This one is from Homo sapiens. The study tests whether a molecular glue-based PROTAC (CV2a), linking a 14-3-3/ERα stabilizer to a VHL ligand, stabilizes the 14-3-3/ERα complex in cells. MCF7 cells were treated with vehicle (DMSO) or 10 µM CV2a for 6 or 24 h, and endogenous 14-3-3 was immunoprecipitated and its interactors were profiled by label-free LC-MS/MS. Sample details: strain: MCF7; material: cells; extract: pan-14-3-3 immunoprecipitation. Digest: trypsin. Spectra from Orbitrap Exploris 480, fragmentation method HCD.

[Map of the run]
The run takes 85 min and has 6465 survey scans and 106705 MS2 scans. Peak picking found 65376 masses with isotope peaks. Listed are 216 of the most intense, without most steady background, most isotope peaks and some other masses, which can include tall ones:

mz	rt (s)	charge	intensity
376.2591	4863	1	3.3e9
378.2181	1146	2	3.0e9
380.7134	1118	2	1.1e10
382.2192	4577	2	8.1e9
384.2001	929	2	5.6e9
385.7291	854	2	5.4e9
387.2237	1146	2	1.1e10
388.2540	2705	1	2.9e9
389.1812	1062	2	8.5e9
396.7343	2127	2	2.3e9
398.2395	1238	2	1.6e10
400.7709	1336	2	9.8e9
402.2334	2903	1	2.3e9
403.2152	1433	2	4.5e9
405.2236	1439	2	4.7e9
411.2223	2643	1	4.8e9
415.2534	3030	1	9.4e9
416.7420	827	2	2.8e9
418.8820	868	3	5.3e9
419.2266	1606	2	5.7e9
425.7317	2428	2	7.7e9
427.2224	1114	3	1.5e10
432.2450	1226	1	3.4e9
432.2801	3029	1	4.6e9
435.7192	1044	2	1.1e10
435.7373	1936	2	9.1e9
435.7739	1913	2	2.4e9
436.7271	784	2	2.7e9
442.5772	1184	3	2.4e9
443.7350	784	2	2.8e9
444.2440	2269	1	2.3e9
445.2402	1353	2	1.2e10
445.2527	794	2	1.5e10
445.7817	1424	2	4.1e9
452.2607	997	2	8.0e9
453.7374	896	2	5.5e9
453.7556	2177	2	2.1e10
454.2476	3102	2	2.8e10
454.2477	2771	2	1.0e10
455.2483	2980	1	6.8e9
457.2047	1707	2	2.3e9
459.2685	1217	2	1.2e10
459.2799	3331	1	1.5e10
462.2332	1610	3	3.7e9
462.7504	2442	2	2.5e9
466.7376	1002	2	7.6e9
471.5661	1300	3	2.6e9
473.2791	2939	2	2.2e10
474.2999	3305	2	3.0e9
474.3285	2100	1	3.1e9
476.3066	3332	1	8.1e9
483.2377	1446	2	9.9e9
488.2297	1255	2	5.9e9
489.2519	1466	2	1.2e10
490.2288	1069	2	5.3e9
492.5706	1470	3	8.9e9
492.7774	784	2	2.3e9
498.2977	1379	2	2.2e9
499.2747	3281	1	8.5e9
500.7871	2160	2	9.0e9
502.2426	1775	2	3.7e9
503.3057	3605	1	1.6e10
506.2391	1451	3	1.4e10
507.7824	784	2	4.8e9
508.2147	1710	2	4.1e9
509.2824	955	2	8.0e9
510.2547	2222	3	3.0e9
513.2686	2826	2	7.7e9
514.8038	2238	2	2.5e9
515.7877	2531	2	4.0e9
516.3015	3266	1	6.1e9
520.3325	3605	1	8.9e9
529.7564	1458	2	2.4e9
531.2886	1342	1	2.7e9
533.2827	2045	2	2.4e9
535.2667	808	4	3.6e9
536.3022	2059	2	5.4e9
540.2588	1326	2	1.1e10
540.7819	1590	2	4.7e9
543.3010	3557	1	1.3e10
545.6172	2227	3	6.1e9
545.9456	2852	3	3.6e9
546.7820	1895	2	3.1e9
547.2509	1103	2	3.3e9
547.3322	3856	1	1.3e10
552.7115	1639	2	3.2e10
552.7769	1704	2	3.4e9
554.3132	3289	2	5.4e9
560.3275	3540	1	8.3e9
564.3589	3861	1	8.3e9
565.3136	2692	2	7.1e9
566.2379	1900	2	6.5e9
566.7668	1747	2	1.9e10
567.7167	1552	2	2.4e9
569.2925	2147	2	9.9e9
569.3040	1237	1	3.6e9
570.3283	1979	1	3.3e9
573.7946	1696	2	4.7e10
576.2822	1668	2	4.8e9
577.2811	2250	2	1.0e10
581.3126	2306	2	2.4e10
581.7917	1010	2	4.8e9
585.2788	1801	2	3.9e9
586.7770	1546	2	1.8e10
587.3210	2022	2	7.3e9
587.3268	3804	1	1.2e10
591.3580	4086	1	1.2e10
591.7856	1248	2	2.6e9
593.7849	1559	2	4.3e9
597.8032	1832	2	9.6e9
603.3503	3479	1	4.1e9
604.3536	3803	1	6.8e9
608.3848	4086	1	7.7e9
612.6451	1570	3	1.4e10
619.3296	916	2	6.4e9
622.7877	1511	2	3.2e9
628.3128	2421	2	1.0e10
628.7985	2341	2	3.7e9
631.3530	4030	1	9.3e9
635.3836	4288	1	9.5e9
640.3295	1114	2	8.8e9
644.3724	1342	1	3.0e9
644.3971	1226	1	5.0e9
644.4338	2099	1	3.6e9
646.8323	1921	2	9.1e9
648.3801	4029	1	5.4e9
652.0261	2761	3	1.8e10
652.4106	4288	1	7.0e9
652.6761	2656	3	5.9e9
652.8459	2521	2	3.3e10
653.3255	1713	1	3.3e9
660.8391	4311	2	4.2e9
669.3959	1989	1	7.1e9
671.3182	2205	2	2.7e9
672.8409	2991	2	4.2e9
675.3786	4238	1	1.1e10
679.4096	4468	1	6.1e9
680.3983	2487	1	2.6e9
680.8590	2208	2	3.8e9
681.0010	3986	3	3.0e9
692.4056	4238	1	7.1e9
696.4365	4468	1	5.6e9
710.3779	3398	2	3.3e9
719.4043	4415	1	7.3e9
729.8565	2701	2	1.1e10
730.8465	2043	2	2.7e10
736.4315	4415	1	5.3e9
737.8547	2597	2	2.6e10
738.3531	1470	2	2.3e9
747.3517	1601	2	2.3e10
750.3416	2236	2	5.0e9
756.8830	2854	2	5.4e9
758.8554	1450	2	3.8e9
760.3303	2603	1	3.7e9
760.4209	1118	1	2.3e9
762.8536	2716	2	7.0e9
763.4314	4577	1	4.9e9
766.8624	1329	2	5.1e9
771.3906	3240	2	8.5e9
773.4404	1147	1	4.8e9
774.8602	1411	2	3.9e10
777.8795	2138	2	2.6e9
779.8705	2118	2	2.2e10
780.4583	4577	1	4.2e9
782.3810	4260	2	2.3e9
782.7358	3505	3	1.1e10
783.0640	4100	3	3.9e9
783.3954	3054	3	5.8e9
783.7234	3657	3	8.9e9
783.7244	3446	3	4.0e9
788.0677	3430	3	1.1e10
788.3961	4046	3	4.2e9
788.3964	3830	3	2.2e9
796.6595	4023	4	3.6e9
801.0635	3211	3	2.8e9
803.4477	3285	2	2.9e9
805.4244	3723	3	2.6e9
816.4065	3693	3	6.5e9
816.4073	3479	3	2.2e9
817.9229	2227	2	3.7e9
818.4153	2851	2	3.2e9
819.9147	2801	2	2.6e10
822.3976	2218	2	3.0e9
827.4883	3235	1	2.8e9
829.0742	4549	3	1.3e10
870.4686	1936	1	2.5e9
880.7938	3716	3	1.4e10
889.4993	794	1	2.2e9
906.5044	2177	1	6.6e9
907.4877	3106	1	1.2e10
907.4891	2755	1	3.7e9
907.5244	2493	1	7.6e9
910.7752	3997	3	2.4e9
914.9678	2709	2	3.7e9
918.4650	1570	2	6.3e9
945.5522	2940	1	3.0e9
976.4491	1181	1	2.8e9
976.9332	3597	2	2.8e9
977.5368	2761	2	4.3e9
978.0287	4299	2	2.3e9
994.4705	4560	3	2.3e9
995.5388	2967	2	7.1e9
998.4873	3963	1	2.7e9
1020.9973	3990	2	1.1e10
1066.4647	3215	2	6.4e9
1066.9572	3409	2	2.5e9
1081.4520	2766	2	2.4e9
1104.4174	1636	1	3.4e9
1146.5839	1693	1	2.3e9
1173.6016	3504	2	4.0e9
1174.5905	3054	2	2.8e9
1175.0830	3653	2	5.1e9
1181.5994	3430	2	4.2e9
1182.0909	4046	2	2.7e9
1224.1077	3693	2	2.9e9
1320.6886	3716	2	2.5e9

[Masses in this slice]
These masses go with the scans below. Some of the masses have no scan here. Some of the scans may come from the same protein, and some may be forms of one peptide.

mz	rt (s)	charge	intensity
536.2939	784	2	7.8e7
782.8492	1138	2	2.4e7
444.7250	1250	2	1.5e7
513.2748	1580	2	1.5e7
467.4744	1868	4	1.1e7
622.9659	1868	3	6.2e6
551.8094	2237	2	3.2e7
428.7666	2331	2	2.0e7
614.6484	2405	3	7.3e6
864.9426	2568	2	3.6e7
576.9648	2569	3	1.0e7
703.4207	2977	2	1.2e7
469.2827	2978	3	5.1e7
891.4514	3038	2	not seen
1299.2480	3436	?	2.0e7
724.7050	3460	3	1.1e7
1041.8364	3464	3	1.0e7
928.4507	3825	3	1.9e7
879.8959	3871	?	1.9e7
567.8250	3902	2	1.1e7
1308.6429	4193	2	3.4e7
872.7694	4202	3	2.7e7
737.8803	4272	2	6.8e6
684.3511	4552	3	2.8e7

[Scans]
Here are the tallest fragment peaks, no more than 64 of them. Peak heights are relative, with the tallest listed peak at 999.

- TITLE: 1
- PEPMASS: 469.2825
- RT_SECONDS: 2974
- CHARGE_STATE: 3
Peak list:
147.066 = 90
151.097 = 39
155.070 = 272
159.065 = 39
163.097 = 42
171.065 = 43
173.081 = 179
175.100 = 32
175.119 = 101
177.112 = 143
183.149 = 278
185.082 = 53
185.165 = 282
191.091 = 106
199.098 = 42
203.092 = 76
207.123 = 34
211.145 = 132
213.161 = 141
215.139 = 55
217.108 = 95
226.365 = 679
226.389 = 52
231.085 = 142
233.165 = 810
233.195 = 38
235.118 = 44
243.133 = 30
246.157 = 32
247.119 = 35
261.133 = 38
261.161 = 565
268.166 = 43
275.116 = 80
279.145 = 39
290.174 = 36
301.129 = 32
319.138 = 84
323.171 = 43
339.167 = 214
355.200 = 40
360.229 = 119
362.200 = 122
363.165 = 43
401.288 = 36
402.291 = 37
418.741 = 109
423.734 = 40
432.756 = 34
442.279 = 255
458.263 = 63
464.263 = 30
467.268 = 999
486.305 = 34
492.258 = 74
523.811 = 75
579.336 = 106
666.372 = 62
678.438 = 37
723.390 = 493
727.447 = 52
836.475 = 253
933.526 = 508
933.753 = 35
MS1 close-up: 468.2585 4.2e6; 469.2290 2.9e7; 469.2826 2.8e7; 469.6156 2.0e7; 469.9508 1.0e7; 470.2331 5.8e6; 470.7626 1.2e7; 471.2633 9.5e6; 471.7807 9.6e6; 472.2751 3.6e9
Proposed peptide: FLVIPLGSHPVAR
Match confidence: 0.99
Could also be: -
From: Phosphofurin acidic cluster sorting protein 2 (PACS2, Q86VP3)
Matched peaks:
175.12	y_1
183.15	internal-IP-CO
185.17	internal-LV-CO
207.12	internal-HP-CO
211.15	internal-IP
213.16	internal-LV
233.17	a_2
235.12	internal-HP
246.16	y_2
261.16	b_2
268.17	internal-PLG
290.17	y_5²⁺
355.20	internal-PLGS
360.23	b_3
362.20	y_7²⁺
418.74	y_8²⁺
442.28	y_4
458.26	y_9-H2O²⁺
467.27	y_9²⁺
492.26	internal-PLGSH
523.81	y_10²⁺
579.34	y_5
666.37	y_6
723.39	y_7
836.48	y_8
933.53	y_9

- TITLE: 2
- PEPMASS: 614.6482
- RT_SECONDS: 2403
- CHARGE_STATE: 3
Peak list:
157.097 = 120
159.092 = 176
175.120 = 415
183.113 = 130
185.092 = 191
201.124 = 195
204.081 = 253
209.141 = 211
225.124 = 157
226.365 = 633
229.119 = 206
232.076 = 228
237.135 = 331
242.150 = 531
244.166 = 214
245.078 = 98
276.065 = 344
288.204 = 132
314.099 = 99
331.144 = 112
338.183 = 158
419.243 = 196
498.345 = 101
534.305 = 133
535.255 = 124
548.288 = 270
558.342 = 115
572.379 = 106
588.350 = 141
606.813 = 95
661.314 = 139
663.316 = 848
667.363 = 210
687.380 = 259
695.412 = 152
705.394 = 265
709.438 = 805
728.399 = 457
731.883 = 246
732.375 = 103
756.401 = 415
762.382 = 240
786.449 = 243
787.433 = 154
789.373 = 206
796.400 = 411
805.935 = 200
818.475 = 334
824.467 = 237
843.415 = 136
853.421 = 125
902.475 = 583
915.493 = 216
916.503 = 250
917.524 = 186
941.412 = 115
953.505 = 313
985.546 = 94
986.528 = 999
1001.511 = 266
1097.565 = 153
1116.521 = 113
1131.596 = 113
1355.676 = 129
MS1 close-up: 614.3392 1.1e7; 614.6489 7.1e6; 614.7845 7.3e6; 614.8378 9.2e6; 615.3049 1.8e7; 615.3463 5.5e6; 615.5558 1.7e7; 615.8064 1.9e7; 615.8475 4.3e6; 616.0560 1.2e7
Proposed peptide: C[Carbamidomethyl]AVSVLDNDALAQRPGR
Match confidence: 0.90
Could also be: -
From: FRAS1-related extracellular matrix protein 2 (FREM2, Q5SZK8)
Matched peaks:
175.12	y_1
204.08	a_2
232.08	b_2
331.14	b_3
606.81	y_11²⁺
667.36	y_6-NH3
756.40	y_14²⁺
805.94	y_15²⁺
Probable second peptide in the scan: IQAEVEAQLAR (2+, m/z 614.34): b_2 242.15, y_6 687.38, y_7 786.45, y_8 915.49, y_9 986.53

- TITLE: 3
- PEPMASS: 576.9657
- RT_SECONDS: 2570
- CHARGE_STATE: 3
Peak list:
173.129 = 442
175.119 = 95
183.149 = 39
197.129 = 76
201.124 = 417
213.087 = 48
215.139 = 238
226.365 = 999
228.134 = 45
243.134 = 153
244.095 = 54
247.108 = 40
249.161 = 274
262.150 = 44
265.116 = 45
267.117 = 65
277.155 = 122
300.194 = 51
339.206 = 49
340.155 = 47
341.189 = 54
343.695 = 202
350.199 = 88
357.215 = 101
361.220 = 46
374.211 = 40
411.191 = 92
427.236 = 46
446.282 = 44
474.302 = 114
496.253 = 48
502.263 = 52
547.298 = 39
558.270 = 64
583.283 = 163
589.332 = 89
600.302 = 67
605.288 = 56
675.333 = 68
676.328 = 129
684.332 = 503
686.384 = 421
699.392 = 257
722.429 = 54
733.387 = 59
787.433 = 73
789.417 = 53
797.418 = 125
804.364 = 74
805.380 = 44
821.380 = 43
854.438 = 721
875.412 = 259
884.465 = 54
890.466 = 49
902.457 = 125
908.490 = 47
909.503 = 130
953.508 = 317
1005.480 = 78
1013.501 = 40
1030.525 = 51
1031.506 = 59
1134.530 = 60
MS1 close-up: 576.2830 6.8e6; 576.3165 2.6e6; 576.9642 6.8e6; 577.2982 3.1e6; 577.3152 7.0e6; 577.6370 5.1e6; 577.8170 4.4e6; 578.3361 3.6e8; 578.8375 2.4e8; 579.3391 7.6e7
Proposed peptide: LEAQSAVQDTPDIVSR
Match confidence: 0.99
Could also be: -
From: Phosphofurin acidic cluster sorting protein 2 (PACS2, Q86VP3)
Matched peaks:
175.12	y_1
215.14	a_2
243.13	b_2
262.15	y_2
300.19	internal-IVS
343.70	y_6²⁺
361.22	y_3
474.30	y_4
496.25	y_14³⁺
589.33	y_5
600.30	b_6
686.38	y_6
787.43	y_7
902.46	y_8
1013.50	y_9-NH3
1030.53	y_9

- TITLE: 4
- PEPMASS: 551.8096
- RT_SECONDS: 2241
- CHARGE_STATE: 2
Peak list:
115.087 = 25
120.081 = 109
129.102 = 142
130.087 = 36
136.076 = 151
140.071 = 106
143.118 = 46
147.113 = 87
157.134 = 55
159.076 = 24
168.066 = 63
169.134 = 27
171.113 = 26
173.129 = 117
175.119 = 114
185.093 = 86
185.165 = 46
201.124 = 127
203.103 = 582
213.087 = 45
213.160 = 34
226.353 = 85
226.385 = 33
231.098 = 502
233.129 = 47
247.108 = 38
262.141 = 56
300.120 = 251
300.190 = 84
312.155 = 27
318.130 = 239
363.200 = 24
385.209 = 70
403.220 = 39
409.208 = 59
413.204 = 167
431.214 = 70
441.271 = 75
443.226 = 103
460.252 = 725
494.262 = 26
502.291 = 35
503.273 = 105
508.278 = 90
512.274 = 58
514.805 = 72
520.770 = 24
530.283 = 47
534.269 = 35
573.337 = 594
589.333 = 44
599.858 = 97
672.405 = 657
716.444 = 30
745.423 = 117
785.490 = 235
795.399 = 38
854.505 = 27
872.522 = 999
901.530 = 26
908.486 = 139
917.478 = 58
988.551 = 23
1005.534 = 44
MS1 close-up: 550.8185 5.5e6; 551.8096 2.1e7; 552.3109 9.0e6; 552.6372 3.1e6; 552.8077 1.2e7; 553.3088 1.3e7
Proposed peptide: TESLVIPSTR
Match confidence: 0.99
Could also be: -
From: Phosphofurin acidic cluster sorting protein 2 (PACS2, Q86VP3)
Matched peaks:
173.13	internal-SL-CO
175.12	y_1
185.09	internal-PS
185.17	internal-LV-CO
201.12	internal-SL
203.10	a_2
213.09	b_2-H2O
213.16	internal-LV
231.10	b_2
300.12	b_3-H2O
300.19	internal-SLV
318.13	b_3
363.20	y_3
403.22	a_4
413.20	b_4-H2O
431.21	b_4
443.23	y_4-NH3
460.25	y_4
502.29	a_5
512.27	b_5-H2O
530.28	b_5
573.34	y_5
672.41	y_6
785.49	y_7
854.51	y_8-H2O
872.52	y_8

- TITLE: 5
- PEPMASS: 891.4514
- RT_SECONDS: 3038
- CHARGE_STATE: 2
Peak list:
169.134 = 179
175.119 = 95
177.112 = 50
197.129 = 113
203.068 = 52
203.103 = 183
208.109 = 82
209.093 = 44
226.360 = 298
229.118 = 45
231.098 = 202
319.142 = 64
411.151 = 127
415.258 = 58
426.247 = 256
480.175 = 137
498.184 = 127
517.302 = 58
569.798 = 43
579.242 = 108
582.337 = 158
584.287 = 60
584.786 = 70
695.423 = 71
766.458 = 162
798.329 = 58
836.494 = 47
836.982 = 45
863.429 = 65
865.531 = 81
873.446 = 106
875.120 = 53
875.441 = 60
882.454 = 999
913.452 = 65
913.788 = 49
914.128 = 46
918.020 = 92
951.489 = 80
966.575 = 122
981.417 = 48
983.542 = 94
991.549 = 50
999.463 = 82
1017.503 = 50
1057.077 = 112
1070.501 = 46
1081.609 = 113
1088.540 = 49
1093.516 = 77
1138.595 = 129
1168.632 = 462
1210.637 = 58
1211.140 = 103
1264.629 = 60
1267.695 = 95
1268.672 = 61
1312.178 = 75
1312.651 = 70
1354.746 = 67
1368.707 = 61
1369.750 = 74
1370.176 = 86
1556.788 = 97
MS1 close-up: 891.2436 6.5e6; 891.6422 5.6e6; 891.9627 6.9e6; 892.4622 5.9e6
Proposed peptide: QPSDSVSDTVALGVPGPR
Match confidence: 0.90
Could also be: -
From: Phosphofurin acidic cluster sorting protein 2 (PACS2, Q86VP3)
Matched peaks:
169.13	internal-VP-CO
175.12	y_1
197.13	internal-VP
203.07	internal-SD
208.11	b_2-H2O
209.09	b_2-NH3
411.15	b_4-NH3
426.25	y_4
498.18	b_5-NH3
582.34	y_6
695.42	y_7
766.46	y_8
798.33	b_8-H2O
865.53	y_9
882.45	prec-H2O²⁺
966.58	y_10
1081.61	y_11
1168.63	y_12
1267.70	y_13
1354.75	y_14
1556.79	y_16

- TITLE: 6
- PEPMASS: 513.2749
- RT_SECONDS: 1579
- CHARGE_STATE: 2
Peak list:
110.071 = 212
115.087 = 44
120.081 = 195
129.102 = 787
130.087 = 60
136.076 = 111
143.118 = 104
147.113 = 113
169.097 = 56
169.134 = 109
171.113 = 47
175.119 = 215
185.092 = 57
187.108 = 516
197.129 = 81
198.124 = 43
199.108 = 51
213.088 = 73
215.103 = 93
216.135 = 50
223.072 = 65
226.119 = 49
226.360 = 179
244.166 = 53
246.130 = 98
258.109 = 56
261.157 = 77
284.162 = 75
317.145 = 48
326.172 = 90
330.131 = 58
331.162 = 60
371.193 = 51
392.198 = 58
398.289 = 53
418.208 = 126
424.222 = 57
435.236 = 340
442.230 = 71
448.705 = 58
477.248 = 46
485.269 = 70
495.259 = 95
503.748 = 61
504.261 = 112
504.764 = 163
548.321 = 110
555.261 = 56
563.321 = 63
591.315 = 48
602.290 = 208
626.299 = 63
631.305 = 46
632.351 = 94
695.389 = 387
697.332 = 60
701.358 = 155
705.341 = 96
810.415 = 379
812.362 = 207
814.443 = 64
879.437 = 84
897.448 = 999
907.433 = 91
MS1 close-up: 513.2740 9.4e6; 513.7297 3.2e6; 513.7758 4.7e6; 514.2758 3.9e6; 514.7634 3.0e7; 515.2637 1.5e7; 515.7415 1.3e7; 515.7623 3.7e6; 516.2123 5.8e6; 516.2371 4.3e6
Proposed peptide: KSDFIPYR
Match confidence: 0.99
Could also be: -
From: Kinesin-like protein KIF1C (KIF1C, O43896)
Matched peaks:
120.08	Imm-F
136.08	Imm-Y
175.12	y_1
198.12	b_2-H2O
199.11	b_2-NH3
216.14	b_2
331.16	b_3
418.21	y_3-NH3
435.24	y_3
504.76	prec-NH3²⁺
548.32	y_4
563.32	a_5
591.32	b_5
695.39	y_5
810.42	y_6
879.44	y_7-H2O
897.45	y_7

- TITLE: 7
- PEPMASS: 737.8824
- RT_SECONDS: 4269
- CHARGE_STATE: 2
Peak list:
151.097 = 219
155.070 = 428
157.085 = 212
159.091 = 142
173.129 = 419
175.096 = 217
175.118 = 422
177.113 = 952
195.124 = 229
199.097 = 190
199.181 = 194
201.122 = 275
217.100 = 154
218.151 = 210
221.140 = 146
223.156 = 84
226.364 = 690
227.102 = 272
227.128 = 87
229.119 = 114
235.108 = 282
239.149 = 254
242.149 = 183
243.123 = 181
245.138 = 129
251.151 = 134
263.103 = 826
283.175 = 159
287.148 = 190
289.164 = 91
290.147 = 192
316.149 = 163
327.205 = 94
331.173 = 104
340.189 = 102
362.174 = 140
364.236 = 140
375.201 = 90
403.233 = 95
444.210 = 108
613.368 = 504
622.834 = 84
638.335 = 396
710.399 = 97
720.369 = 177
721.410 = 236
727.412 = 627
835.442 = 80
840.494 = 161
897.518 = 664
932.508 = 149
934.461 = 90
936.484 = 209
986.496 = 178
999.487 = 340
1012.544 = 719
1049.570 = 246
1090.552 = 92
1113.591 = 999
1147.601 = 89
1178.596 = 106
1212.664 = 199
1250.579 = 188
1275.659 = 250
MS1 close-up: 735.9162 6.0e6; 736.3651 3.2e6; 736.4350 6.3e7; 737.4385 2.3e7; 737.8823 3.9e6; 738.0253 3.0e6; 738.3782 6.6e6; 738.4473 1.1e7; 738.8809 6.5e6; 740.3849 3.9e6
Proposed peptide: FDVTDGINPLIDR
Match confidence: 0.99
Could also be: -
From: FRAS1-related extracellular matrix protein 2 (FREM2, Q5SZK8)
Matched peaks:
175.12	y_1
235.11	a_2
263.10	b_2
290.15	y_2
316.15	internal-DVT
362.17	b_3
403.23	y_3
613.37	y_5
727.41	y_6
840.49	y_7
897.52	y_8
1012.54	y_9
1113.59	y_10
1212.66	y_11

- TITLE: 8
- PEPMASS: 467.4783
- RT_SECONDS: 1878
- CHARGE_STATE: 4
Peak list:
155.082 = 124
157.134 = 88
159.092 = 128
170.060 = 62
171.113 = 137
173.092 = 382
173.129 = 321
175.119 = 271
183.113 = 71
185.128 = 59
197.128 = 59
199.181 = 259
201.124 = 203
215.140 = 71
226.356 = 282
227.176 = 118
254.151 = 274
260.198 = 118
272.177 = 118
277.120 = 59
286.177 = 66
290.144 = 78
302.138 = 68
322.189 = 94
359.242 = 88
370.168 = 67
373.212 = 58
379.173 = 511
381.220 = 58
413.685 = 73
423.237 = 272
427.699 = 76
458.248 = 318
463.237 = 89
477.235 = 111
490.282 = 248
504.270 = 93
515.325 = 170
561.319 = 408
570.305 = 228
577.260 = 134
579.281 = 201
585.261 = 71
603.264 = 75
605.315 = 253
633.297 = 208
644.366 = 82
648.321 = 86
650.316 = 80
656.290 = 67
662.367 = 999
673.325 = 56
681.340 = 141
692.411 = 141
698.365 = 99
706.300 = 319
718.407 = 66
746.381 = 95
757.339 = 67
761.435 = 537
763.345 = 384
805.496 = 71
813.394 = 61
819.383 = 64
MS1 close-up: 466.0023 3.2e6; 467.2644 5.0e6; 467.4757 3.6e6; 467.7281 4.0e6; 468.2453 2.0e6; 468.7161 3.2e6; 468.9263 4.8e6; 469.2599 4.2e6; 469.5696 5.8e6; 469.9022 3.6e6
Proposed peptide: HSGPHSPGPVTDQFTFR
Match confidence: 0.99
Could also be: -
From: FRAS1-related extracellular matrix protein 2 (FREM2, Q5SZK8)
Matched peaks:
175.12	y_1
254.15	internal-GPV
302.14	b_6²⁺
322.19	y_2
370.17	b_8-H2O²⁺
379.17	b_4
423.24	y_3
427.70	b_9²⁺
477.24	b_10²⁺
570.31	y_4
603.26	b_6
681.34	y_5-NH3
698.37	y_5
757.34	b_8
813.39	y_6

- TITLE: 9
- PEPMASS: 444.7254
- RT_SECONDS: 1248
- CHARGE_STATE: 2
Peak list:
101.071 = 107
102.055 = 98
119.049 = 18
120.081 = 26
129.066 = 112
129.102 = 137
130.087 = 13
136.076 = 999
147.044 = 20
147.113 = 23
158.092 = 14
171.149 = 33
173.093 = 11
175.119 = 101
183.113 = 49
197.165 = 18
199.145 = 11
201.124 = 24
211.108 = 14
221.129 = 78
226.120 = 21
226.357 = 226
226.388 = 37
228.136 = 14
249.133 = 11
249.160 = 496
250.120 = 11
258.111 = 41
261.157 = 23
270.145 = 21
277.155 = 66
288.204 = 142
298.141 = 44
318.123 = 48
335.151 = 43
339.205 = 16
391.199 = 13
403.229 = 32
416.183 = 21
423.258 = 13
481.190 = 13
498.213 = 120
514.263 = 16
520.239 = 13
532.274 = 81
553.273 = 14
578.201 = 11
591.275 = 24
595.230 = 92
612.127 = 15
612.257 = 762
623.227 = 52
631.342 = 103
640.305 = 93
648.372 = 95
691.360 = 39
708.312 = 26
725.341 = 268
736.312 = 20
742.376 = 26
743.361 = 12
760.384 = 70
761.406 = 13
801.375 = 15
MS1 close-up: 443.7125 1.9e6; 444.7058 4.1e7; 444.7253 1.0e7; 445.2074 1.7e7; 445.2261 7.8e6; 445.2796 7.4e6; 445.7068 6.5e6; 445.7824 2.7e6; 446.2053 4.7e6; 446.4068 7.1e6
Proposed peptide: GAEVEDLR
Match confidence: 0.99
Could also be: -
From: Kinesin-like protein KIF1C (KIF1C, O43896)
Matched peaks:
101.07	a_2
102.06	Imm-E
129.07	b_2
158.09	y_1-NH3
175.12	y_1
258.11	b_3
288.20	y_2
403.23	y_3
514.26	y_4-H2O
532.27	y_4
631.34	y_5
742.38	y_6-H2O
743.36	y_6-NH3
760.38	y_6

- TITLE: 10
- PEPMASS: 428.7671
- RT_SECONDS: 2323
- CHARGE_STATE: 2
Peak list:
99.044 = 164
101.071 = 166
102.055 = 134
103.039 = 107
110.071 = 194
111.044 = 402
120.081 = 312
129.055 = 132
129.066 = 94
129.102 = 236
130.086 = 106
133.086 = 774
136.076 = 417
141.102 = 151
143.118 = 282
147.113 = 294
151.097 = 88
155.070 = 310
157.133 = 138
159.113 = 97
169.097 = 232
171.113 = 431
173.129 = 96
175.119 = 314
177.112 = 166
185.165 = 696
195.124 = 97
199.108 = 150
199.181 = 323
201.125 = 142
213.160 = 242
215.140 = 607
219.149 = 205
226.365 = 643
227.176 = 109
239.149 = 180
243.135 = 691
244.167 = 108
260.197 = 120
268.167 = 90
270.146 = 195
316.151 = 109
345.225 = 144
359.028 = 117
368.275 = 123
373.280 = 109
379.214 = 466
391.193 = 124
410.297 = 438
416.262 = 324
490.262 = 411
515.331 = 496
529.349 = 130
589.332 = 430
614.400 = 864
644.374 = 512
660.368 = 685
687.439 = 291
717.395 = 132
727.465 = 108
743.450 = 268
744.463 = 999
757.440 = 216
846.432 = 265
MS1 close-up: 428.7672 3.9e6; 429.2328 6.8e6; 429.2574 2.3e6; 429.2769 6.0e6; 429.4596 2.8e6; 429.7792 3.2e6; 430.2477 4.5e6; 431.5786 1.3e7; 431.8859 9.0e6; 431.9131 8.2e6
Proposed peptide: LEVVAGLR
Match confidence: 0.99
Could also be: -
From: FRAS1-related extracellular matrix protein 2 (FREM2, Q5SZK8)
Matched peaks:
102.06	Imm-E
175.12	y_1
215.14	a_2
243.14	b_2
345.23	y_3
416.26	y_4
515.33	y_5
614.40	y_6
743.45	y_7

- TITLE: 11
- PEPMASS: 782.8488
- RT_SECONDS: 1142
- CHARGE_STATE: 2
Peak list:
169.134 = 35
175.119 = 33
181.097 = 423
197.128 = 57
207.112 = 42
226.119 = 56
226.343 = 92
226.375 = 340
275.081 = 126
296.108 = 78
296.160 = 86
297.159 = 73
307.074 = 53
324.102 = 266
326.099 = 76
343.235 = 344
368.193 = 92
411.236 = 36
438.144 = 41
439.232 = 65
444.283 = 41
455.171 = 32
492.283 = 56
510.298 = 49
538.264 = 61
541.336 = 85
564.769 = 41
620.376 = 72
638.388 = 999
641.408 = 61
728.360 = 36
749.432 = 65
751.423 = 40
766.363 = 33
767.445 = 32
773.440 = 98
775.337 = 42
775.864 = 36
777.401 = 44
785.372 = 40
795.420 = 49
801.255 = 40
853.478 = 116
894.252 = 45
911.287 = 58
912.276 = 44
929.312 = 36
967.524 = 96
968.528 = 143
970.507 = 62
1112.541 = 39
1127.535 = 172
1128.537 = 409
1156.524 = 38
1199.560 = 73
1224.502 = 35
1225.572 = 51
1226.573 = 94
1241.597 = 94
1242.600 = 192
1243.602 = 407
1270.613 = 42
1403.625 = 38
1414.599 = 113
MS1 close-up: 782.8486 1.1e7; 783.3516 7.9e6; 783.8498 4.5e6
Proposed peptide: YC[Carbamidomethyl]NC[Carbamidomethyl]NSQPPTPVK
Match confidence: 0.99
Could also be: -
From: Phosphofurin acidic cluster sorting protein 2 (PACS2, Q86VP3)
Matched peaks:
296.11	a_2
296.16	internal-PPT
324.10	b_2
343.24	y_3
438.14	b_3
444.28	y_4
492.28	internal-PPTPV
541.34	y_5
620.38	y_6-H2O
638.39	y_6
853.48	y_8
967.52	y_9
1241.60	y_11

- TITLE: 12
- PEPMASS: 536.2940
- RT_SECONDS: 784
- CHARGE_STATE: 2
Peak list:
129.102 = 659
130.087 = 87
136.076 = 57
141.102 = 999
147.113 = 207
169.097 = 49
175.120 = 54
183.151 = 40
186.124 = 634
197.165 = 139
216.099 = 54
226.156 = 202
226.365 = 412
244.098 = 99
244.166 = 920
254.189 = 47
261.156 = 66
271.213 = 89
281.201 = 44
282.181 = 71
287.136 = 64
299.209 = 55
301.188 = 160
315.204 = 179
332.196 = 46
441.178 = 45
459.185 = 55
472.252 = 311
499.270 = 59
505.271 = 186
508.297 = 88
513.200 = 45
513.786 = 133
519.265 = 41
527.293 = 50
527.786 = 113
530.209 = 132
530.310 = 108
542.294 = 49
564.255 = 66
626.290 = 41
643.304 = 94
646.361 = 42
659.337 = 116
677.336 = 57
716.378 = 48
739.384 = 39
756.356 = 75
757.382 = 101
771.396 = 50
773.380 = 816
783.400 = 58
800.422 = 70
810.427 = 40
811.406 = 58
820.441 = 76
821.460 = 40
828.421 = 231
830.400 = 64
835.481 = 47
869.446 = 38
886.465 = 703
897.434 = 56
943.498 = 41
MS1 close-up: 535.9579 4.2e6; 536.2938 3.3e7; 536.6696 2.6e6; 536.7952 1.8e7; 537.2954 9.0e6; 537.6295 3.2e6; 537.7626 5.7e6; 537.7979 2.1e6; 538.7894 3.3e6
Proposed peptide: KGQEEKQPK
Match confidence: 0.95
Could also be: -
From: PC4 and SFRS1-interacting protein (PSIP1, O75475)
Matched peaks:
129.10	y_1-H2O
130.09	y_1-NH3
147.11	y_1
169.10	b_2-NH3
186.12	b_2
226.16	y_2-H2O
244.17	y_2
527.29	prec-H2O²⁺
527.79	prec-NH3²⁺
800.42	a_7
828.42	b_7
869.45	y_7-NH3
886.47	y_7

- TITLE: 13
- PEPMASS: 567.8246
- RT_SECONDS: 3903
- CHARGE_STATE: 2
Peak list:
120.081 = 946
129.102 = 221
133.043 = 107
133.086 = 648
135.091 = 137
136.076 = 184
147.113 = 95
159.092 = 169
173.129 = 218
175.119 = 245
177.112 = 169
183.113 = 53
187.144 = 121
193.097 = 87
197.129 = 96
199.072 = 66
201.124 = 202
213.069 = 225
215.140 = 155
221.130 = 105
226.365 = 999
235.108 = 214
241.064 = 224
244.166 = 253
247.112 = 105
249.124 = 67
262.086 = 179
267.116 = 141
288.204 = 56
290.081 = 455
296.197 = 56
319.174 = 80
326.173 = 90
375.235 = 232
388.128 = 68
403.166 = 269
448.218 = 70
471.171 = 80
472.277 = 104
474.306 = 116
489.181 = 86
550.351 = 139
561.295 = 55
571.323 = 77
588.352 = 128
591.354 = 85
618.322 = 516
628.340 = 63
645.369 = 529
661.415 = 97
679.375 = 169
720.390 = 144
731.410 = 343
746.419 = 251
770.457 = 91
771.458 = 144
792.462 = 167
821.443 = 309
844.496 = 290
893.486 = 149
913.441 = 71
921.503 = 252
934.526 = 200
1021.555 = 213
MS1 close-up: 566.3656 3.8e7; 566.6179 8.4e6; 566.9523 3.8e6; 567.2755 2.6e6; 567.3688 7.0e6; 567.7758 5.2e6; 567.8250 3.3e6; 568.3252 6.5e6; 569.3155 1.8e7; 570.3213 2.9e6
Proposed peptide: LSLTEFSLPK
Match confidence: 0.99
Could also be: -
From: Neurofibromin (NF1, P21359)
Matched peaks:
120.08	Imm-F
129.10	y_1-H2O
147.11	y_1
173.13	a_2
183.11	b_2-H2O
201.12	b_2
244.17	y_2
296.20	b_3-H2O
591.35	y_5
720.39	y_6
821.44	y_7
934.53	y_8
1021.56	y_9

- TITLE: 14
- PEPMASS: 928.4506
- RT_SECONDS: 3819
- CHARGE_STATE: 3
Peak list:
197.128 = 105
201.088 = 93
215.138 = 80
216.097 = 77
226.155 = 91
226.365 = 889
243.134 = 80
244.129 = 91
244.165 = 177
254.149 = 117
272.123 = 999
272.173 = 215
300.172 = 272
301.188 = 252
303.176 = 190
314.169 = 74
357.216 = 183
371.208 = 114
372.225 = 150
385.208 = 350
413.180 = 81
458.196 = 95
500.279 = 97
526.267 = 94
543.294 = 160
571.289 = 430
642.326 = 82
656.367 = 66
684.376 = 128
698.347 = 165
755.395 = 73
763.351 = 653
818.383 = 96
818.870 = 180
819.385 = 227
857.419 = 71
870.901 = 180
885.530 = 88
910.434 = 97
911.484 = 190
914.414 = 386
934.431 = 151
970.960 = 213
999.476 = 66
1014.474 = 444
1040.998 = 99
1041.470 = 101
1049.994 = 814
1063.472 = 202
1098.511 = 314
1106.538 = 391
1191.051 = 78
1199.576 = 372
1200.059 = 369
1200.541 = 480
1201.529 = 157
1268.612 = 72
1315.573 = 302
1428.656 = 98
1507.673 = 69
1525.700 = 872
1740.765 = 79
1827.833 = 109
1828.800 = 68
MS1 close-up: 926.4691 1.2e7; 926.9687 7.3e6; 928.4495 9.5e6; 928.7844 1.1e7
Proposed peptide: AAEIWIASLSSQPIDHEDSTMQAGPK with an M+1 precursor
Match confidence: 0.99
Could also be: -
From: Phosphofurin acidic cluster sorting protein 2 (PACS2, Q86VP3)
Matched peaks:
201.09	internal-AE
215.14	internal-EI-CO
216.10	internal-SQ
226.16	y_2-H2O
243.13	internal-EI
244.13	a_3
244.17	y_2
272.12	b_3
300.17	internal-IW
301.19	y_3
357.22	a_4
371.21	internal-WIA
372.23	y_4
385.21	b_4
500.28	y_5
543.29	a_5
571.29	b_5
684.38	b_6
755.40	b_7
763.35	y_14²⁺
818.38	y_15-H2O²⁺
818.87	y_15-NH3²⁺
870.90	y_16²⁺
914.41	y_17²⁺
934.43	y_9
970.96	y_18²⁺
1014.47	y_19²⁺
1041.00	y_20-H2O²⁺
1041.47	y_20-NH3²⁺
1049.99	y_20²⁺
1063.47	y_10
1106.54	y_21²⁺
1191.05	y_22-NH3²⁺
1199.58	y_22²⁺
1200.54	y_11
1315.57	y_12
1428.66	y_13
1507.67	y_14-H2O
1525.70	y_14
1740.77	y_16
1827.83	y_17

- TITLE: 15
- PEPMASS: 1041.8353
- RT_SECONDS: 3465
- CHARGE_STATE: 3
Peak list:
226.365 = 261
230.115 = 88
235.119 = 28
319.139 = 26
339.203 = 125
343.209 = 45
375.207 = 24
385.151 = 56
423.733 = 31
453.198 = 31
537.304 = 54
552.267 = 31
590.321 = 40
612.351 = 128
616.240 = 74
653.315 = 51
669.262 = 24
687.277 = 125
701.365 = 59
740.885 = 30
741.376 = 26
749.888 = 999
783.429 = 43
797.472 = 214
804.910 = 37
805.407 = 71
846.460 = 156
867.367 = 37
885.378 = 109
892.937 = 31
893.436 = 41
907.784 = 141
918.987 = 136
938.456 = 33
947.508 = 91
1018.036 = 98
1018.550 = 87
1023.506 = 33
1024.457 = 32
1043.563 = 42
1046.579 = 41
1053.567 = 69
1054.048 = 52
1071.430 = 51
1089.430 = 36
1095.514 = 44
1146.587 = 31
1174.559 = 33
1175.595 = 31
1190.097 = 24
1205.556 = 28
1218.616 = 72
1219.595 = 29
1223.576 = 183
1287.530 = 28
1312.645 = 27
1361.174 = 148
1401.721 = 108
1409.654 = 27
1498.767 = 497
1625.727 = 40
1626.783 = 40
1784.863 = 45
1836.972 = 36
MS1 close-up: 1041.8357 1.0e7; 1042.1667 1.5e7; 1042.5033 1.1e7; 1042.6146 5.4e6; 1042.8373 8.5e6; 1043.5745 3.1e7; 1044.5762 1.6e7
Proposed peptide: ESWPGMGSGEAPTPLQPPEEVTPHPATPAR
Match confidence: 0.99
Could also be: -
From: Kinesin-like protein KIF1C (KIF1C, O43896)
Matched peaks:
235.12	internal-PH
339.20	internal-PLQ
343.21	y_3
375.21	y_7²⁺
385.15	b_3-H2O
423.73	y_8²⁺
453.20	internal-PPEE
537.30	internal-PTPLQ
552.27	internal-PPEEV
612.35	y_6
653.32	internal-PPEEVT
701.37	y_13²⁺
740.89	y_14-H2O²⁺
741.38	y_14-NH3²⁺
749.89	y_14²⁺
804.91	y_15-H2O²⁺
805.41	y_15-NH3²⁺
846.46	y_8
907.78	y_27³⁺
918.99	y_17²⁺
947.51	y_9
1018.04	y_19²⁺
1046.58	y_10
1053.57	y_20²⁺
1071.43	b_11-H2O
1089.43	b_11
1146.59	y_22²⁺
1190.10	y_23²⁺
1218.62	y_24²⁺
1287.53	b_13
1312.65	y_26²⁺
1361.17	y_27²⁺
1401.72	y_13
1498.77	y_14
1625.73	b_16
1836.97	y_17

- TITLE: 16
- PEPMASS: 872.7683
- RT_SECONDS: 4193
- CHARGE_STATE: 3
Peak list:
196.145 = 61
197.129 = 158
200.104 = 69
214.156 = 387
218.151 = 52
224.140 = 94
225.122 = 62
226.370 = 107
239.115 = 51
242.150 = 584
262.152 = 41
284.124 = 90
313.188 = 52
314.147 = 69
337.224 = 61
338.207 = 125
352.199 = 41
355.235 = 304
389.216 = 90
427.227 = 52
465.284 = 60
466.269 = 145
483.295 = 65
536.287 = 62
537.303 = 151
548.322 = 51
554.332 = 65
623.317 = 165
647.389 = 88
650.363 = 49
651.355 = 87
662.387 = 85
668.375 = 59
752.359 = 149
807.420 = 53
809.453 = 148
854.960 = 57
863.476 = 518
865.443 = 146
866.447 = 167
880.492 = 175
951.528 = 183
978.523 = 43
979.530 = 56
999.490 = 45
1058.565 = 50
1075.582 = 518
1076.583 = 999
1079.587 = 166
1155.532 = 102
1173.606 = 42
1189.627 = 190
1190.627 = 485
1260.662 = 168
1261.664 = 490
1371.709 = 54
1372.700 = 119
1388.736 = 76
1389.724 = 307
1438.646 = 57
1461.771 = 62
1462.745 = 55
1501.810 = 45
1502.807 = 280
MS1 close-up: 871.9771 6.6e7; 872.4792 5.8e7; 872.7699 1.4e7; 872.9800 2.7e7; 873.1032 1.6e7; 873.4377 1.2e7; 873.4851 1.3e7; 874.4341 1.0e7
Proposed peptide: HTLPVVC[Carbamidomethyl]TC[Carbamidomethyl]SPADVQAAFSTIVSR
Match confidence: 0.99
Could also be: -
From: Phosphofurin acidic cluster sorting protein 2 (PACS2, Q86VP3)
Matched peaks:
239.12	b_2
262.15	y_2
352.20	b_3
548.32	b_5
647.39	b_6
662.39	y_6
807.42	b_7
809.45	y_7
880.49	y_8
951.53	y_9
1079.59	y_10
1155.53	b_10
1438.65	b_13
1461.77	y_14
Probable second peptide in the scan: QLLQANPILESFGNAK (2+, m/z 871.98): y_2 218.15, b_2 242.15, b_3 355.24, y_4 389.22, b_4 483.30, y_5 536.29, b_5 554.33, y_6 623.32, b_6 668.38, y_7 752.36, y_8 865.44, y_9 978.52, y_10 1075.58, y_11 1189.63, y_12 1260.66, y_14 1501.81

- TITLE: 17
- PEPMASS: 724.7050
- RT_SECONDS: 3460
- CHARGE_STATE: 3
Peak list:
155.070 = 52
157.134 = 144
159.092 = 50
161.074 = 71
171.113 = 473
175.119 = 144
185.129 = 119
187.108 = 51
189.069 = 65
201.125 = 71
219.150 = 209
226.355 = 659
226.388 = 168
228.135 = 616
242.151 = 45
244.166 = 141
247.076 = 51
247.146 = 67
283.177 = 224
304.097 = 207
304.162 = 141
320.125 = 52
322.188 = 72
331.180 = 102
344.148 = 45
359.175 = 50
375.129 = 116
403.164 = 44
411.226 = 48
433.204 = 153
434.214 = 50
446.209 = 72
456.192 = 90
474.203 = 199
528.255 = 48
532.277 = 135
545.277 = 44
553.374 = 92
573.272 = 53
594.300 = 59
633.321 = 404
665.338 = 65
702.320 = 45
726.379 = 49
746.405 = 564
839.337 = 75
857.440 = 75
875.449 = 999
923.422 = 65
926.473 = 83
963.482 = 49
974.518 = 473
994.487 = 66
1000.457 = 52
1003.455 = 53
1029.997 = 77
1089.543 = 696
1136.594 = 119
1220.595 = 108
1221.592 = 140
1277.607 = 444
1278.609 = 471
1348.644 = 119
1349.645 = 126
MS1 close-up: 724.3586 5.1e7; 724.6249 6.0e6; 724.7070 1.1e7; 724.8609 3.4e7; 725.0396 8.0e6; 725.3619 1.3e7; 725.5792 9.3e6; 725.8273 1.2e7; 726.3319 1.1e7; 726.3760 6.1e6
Proposed peptide: IAGANC[Carbamidomethyl]AHQLPIAEAMLTYK
Match confidence: 0.50
Could also be: -
From: Phosphofurin acidic cluster sorting protein 2 (PACS2, Q86VP3), if the peptide is right
Matched peaks:
157.13	a_2
185.13	b_2
242.15	b_3
411.23	y_3
726.38	y_6
923.42	b_9
926.47	y_8
994.49	y_18²⁺
1030.00	y_19²⁺
1136.59	y_10

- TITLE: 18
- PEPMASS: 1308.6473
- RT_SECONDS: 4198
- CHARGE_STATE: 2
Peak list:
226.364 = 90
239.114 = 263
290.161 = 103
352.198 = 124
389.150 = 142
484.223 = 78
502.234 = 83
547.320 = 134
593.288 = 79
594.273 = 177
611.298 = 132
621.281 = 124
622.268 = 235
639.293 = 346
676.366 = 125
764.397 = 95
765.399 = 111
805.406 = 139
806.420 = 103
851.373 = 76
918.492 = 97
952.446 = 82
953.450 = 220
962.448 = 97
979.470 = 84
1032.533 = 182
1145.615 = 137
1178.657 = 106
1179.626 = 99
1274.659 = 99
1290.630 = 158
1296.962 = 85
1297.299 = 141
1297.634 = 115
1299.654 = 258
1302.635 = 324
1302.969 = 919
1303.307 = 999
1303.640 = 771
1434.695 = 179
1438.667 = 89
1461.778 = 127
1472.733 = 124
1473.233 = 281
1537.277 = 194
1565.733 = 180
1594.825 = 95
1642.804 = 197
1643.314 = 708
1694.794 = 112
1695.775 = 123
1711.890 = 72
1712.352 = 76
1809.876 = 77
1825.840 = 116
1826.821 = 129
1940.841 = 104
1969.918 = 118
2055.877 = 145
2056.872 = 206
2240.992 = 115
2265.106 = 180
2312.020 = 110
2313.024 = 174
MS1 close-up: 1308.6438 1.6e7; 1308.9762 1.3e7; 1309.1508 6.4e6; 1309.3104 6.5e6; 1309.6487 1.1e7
Same neutral mass as scan 16, at another charge and at about the same time. Shared peaks include that scan's b_2, b_3 and y_14.
Proposed peptide: HTLPVVC[Carbamidomethyl]TC[Carbamidomethyl]SPADVQAAFSTIVSR
Match confidence: 0.90
Could also be: -
From: Phosphofurin acidic cluster sorting protein 2 (PACS2, Q86VP3)
Matched peaks:
239.11	b_2
352.20	b_3
1178.66	y_11
1299.65	prec-H2O²⁺
1461.78	y_14
1809.88	y_17
1969.92	y_18
2265.11	y_21
Probable second peptide in the scan: QMELHPDKPPILLVAGKDDMEMC[Carbamidomethyl]ELNLEETGLTR (3+, m/z 1308.31): b_3 389.15, b_4 502.23, y_5 547.32, b_5 639.29, y_6 676.37, y_7 805.41, b_7 851.37, y_8 918.49, b_8 979.47, y_9 1032.53, y_10 1145.62, y_11 1274.66, y_12 1434.70, y_13 1565.73, y_16 1940.84, y_17 2055.88, y_19 2240.99, y_20 2312.02

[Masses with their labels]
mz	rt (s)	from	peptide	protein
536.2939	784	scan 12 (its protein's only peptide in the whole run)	KGQEEKQPK	PSIP1 (rests on one peptide)
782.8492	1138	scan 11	YC[Carbamidomethyl]NC[Carbamidomethyl]NSQPPTPVK	PACS2
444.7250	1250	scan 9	GAEVEDLR	KIF1C
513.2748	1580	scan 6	KSDFIPYR	KIF1C
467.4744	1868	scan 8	HSGPHSPGPVTDQFTFR	FREM2
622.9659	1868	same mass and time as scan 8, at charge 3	HSGPHSPGPVTDQFTFR	FREM2
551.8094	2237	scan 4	TESLVIPSTR	PACS2
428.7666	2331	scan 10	LEVVAGLR	FREM2
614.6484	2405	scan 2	C[Carbamidomethyl]AVSVLDNDALAQRPGR	FREM2
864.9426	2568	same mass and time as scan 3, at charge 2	LEAQSAVQDTPDIVSR	PACS2
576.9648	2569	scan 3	LEAQSAVQDTPDIVSR	PACS2
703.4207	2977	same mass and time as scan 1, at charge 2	FLVIPLGSHPVAR	PACS2
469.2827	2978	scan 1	FLVIPLGSHPVAR	PACS2
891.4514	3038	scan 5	QPSDSVSDTVALGVPGPR	PACS2
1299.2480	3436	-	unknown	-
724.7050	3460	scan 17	IAGANC[Carbamidomethyl]AHQLPIAEAMLTYK (uncertain)	PACS2, if the peptide is right
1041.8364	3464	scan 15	ESWPGMGSGEAPTPLQPPEEVTPHPATPAR	KIF1C
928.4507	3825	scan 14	AAEIWIASLSSQPIDHEDSTMQAGPK with an M+1 precursor	PACS2
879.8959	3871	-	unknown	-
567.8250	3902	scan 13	LSLTEFSLPK	NF1
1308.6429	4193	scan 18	HTLPVVC[Carbamidomethyl]TC[Carbamidomethyl]SPADVQAAFSTIVSR	PACS2
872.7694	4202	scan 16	HTLPVVC[Carbamidomethyl]TC[Carbamidomethyl]SPADVQAAFSTIVSR	PACS2
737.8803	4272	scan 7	FDVTDGINPLIDR	FREM2
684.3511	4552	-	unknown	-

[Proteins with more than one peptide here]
- Scans 1, 3, 4, 5, 11, 14, 16 and 18: 7 peptides of Phosphofurin acidic cluster sorting protein 2 (PACS2, Q86VP3). These scans cover residues 166-191, 364-381, 414-423, 511-534, 538-550, 584-596 and 621-636 of its 889 residues. Scan 17 may belong here too.
- Scans 2, 7, 8 and 10: 4 peptides of FRAS1-related extracellular matrix protein 2 (FREM2, Q5SZK8). These scans cover residues 105-121, 481-488, 657-673 and 1396-1408 of its 3169 residues.
- Scans 6, 9 and 15: 3 peptides of Kinesin-like protein KIF1C (KIF1C, O43896). These scans cover residues 294-301, 827-834 and 989-1018 of its 1103 residues.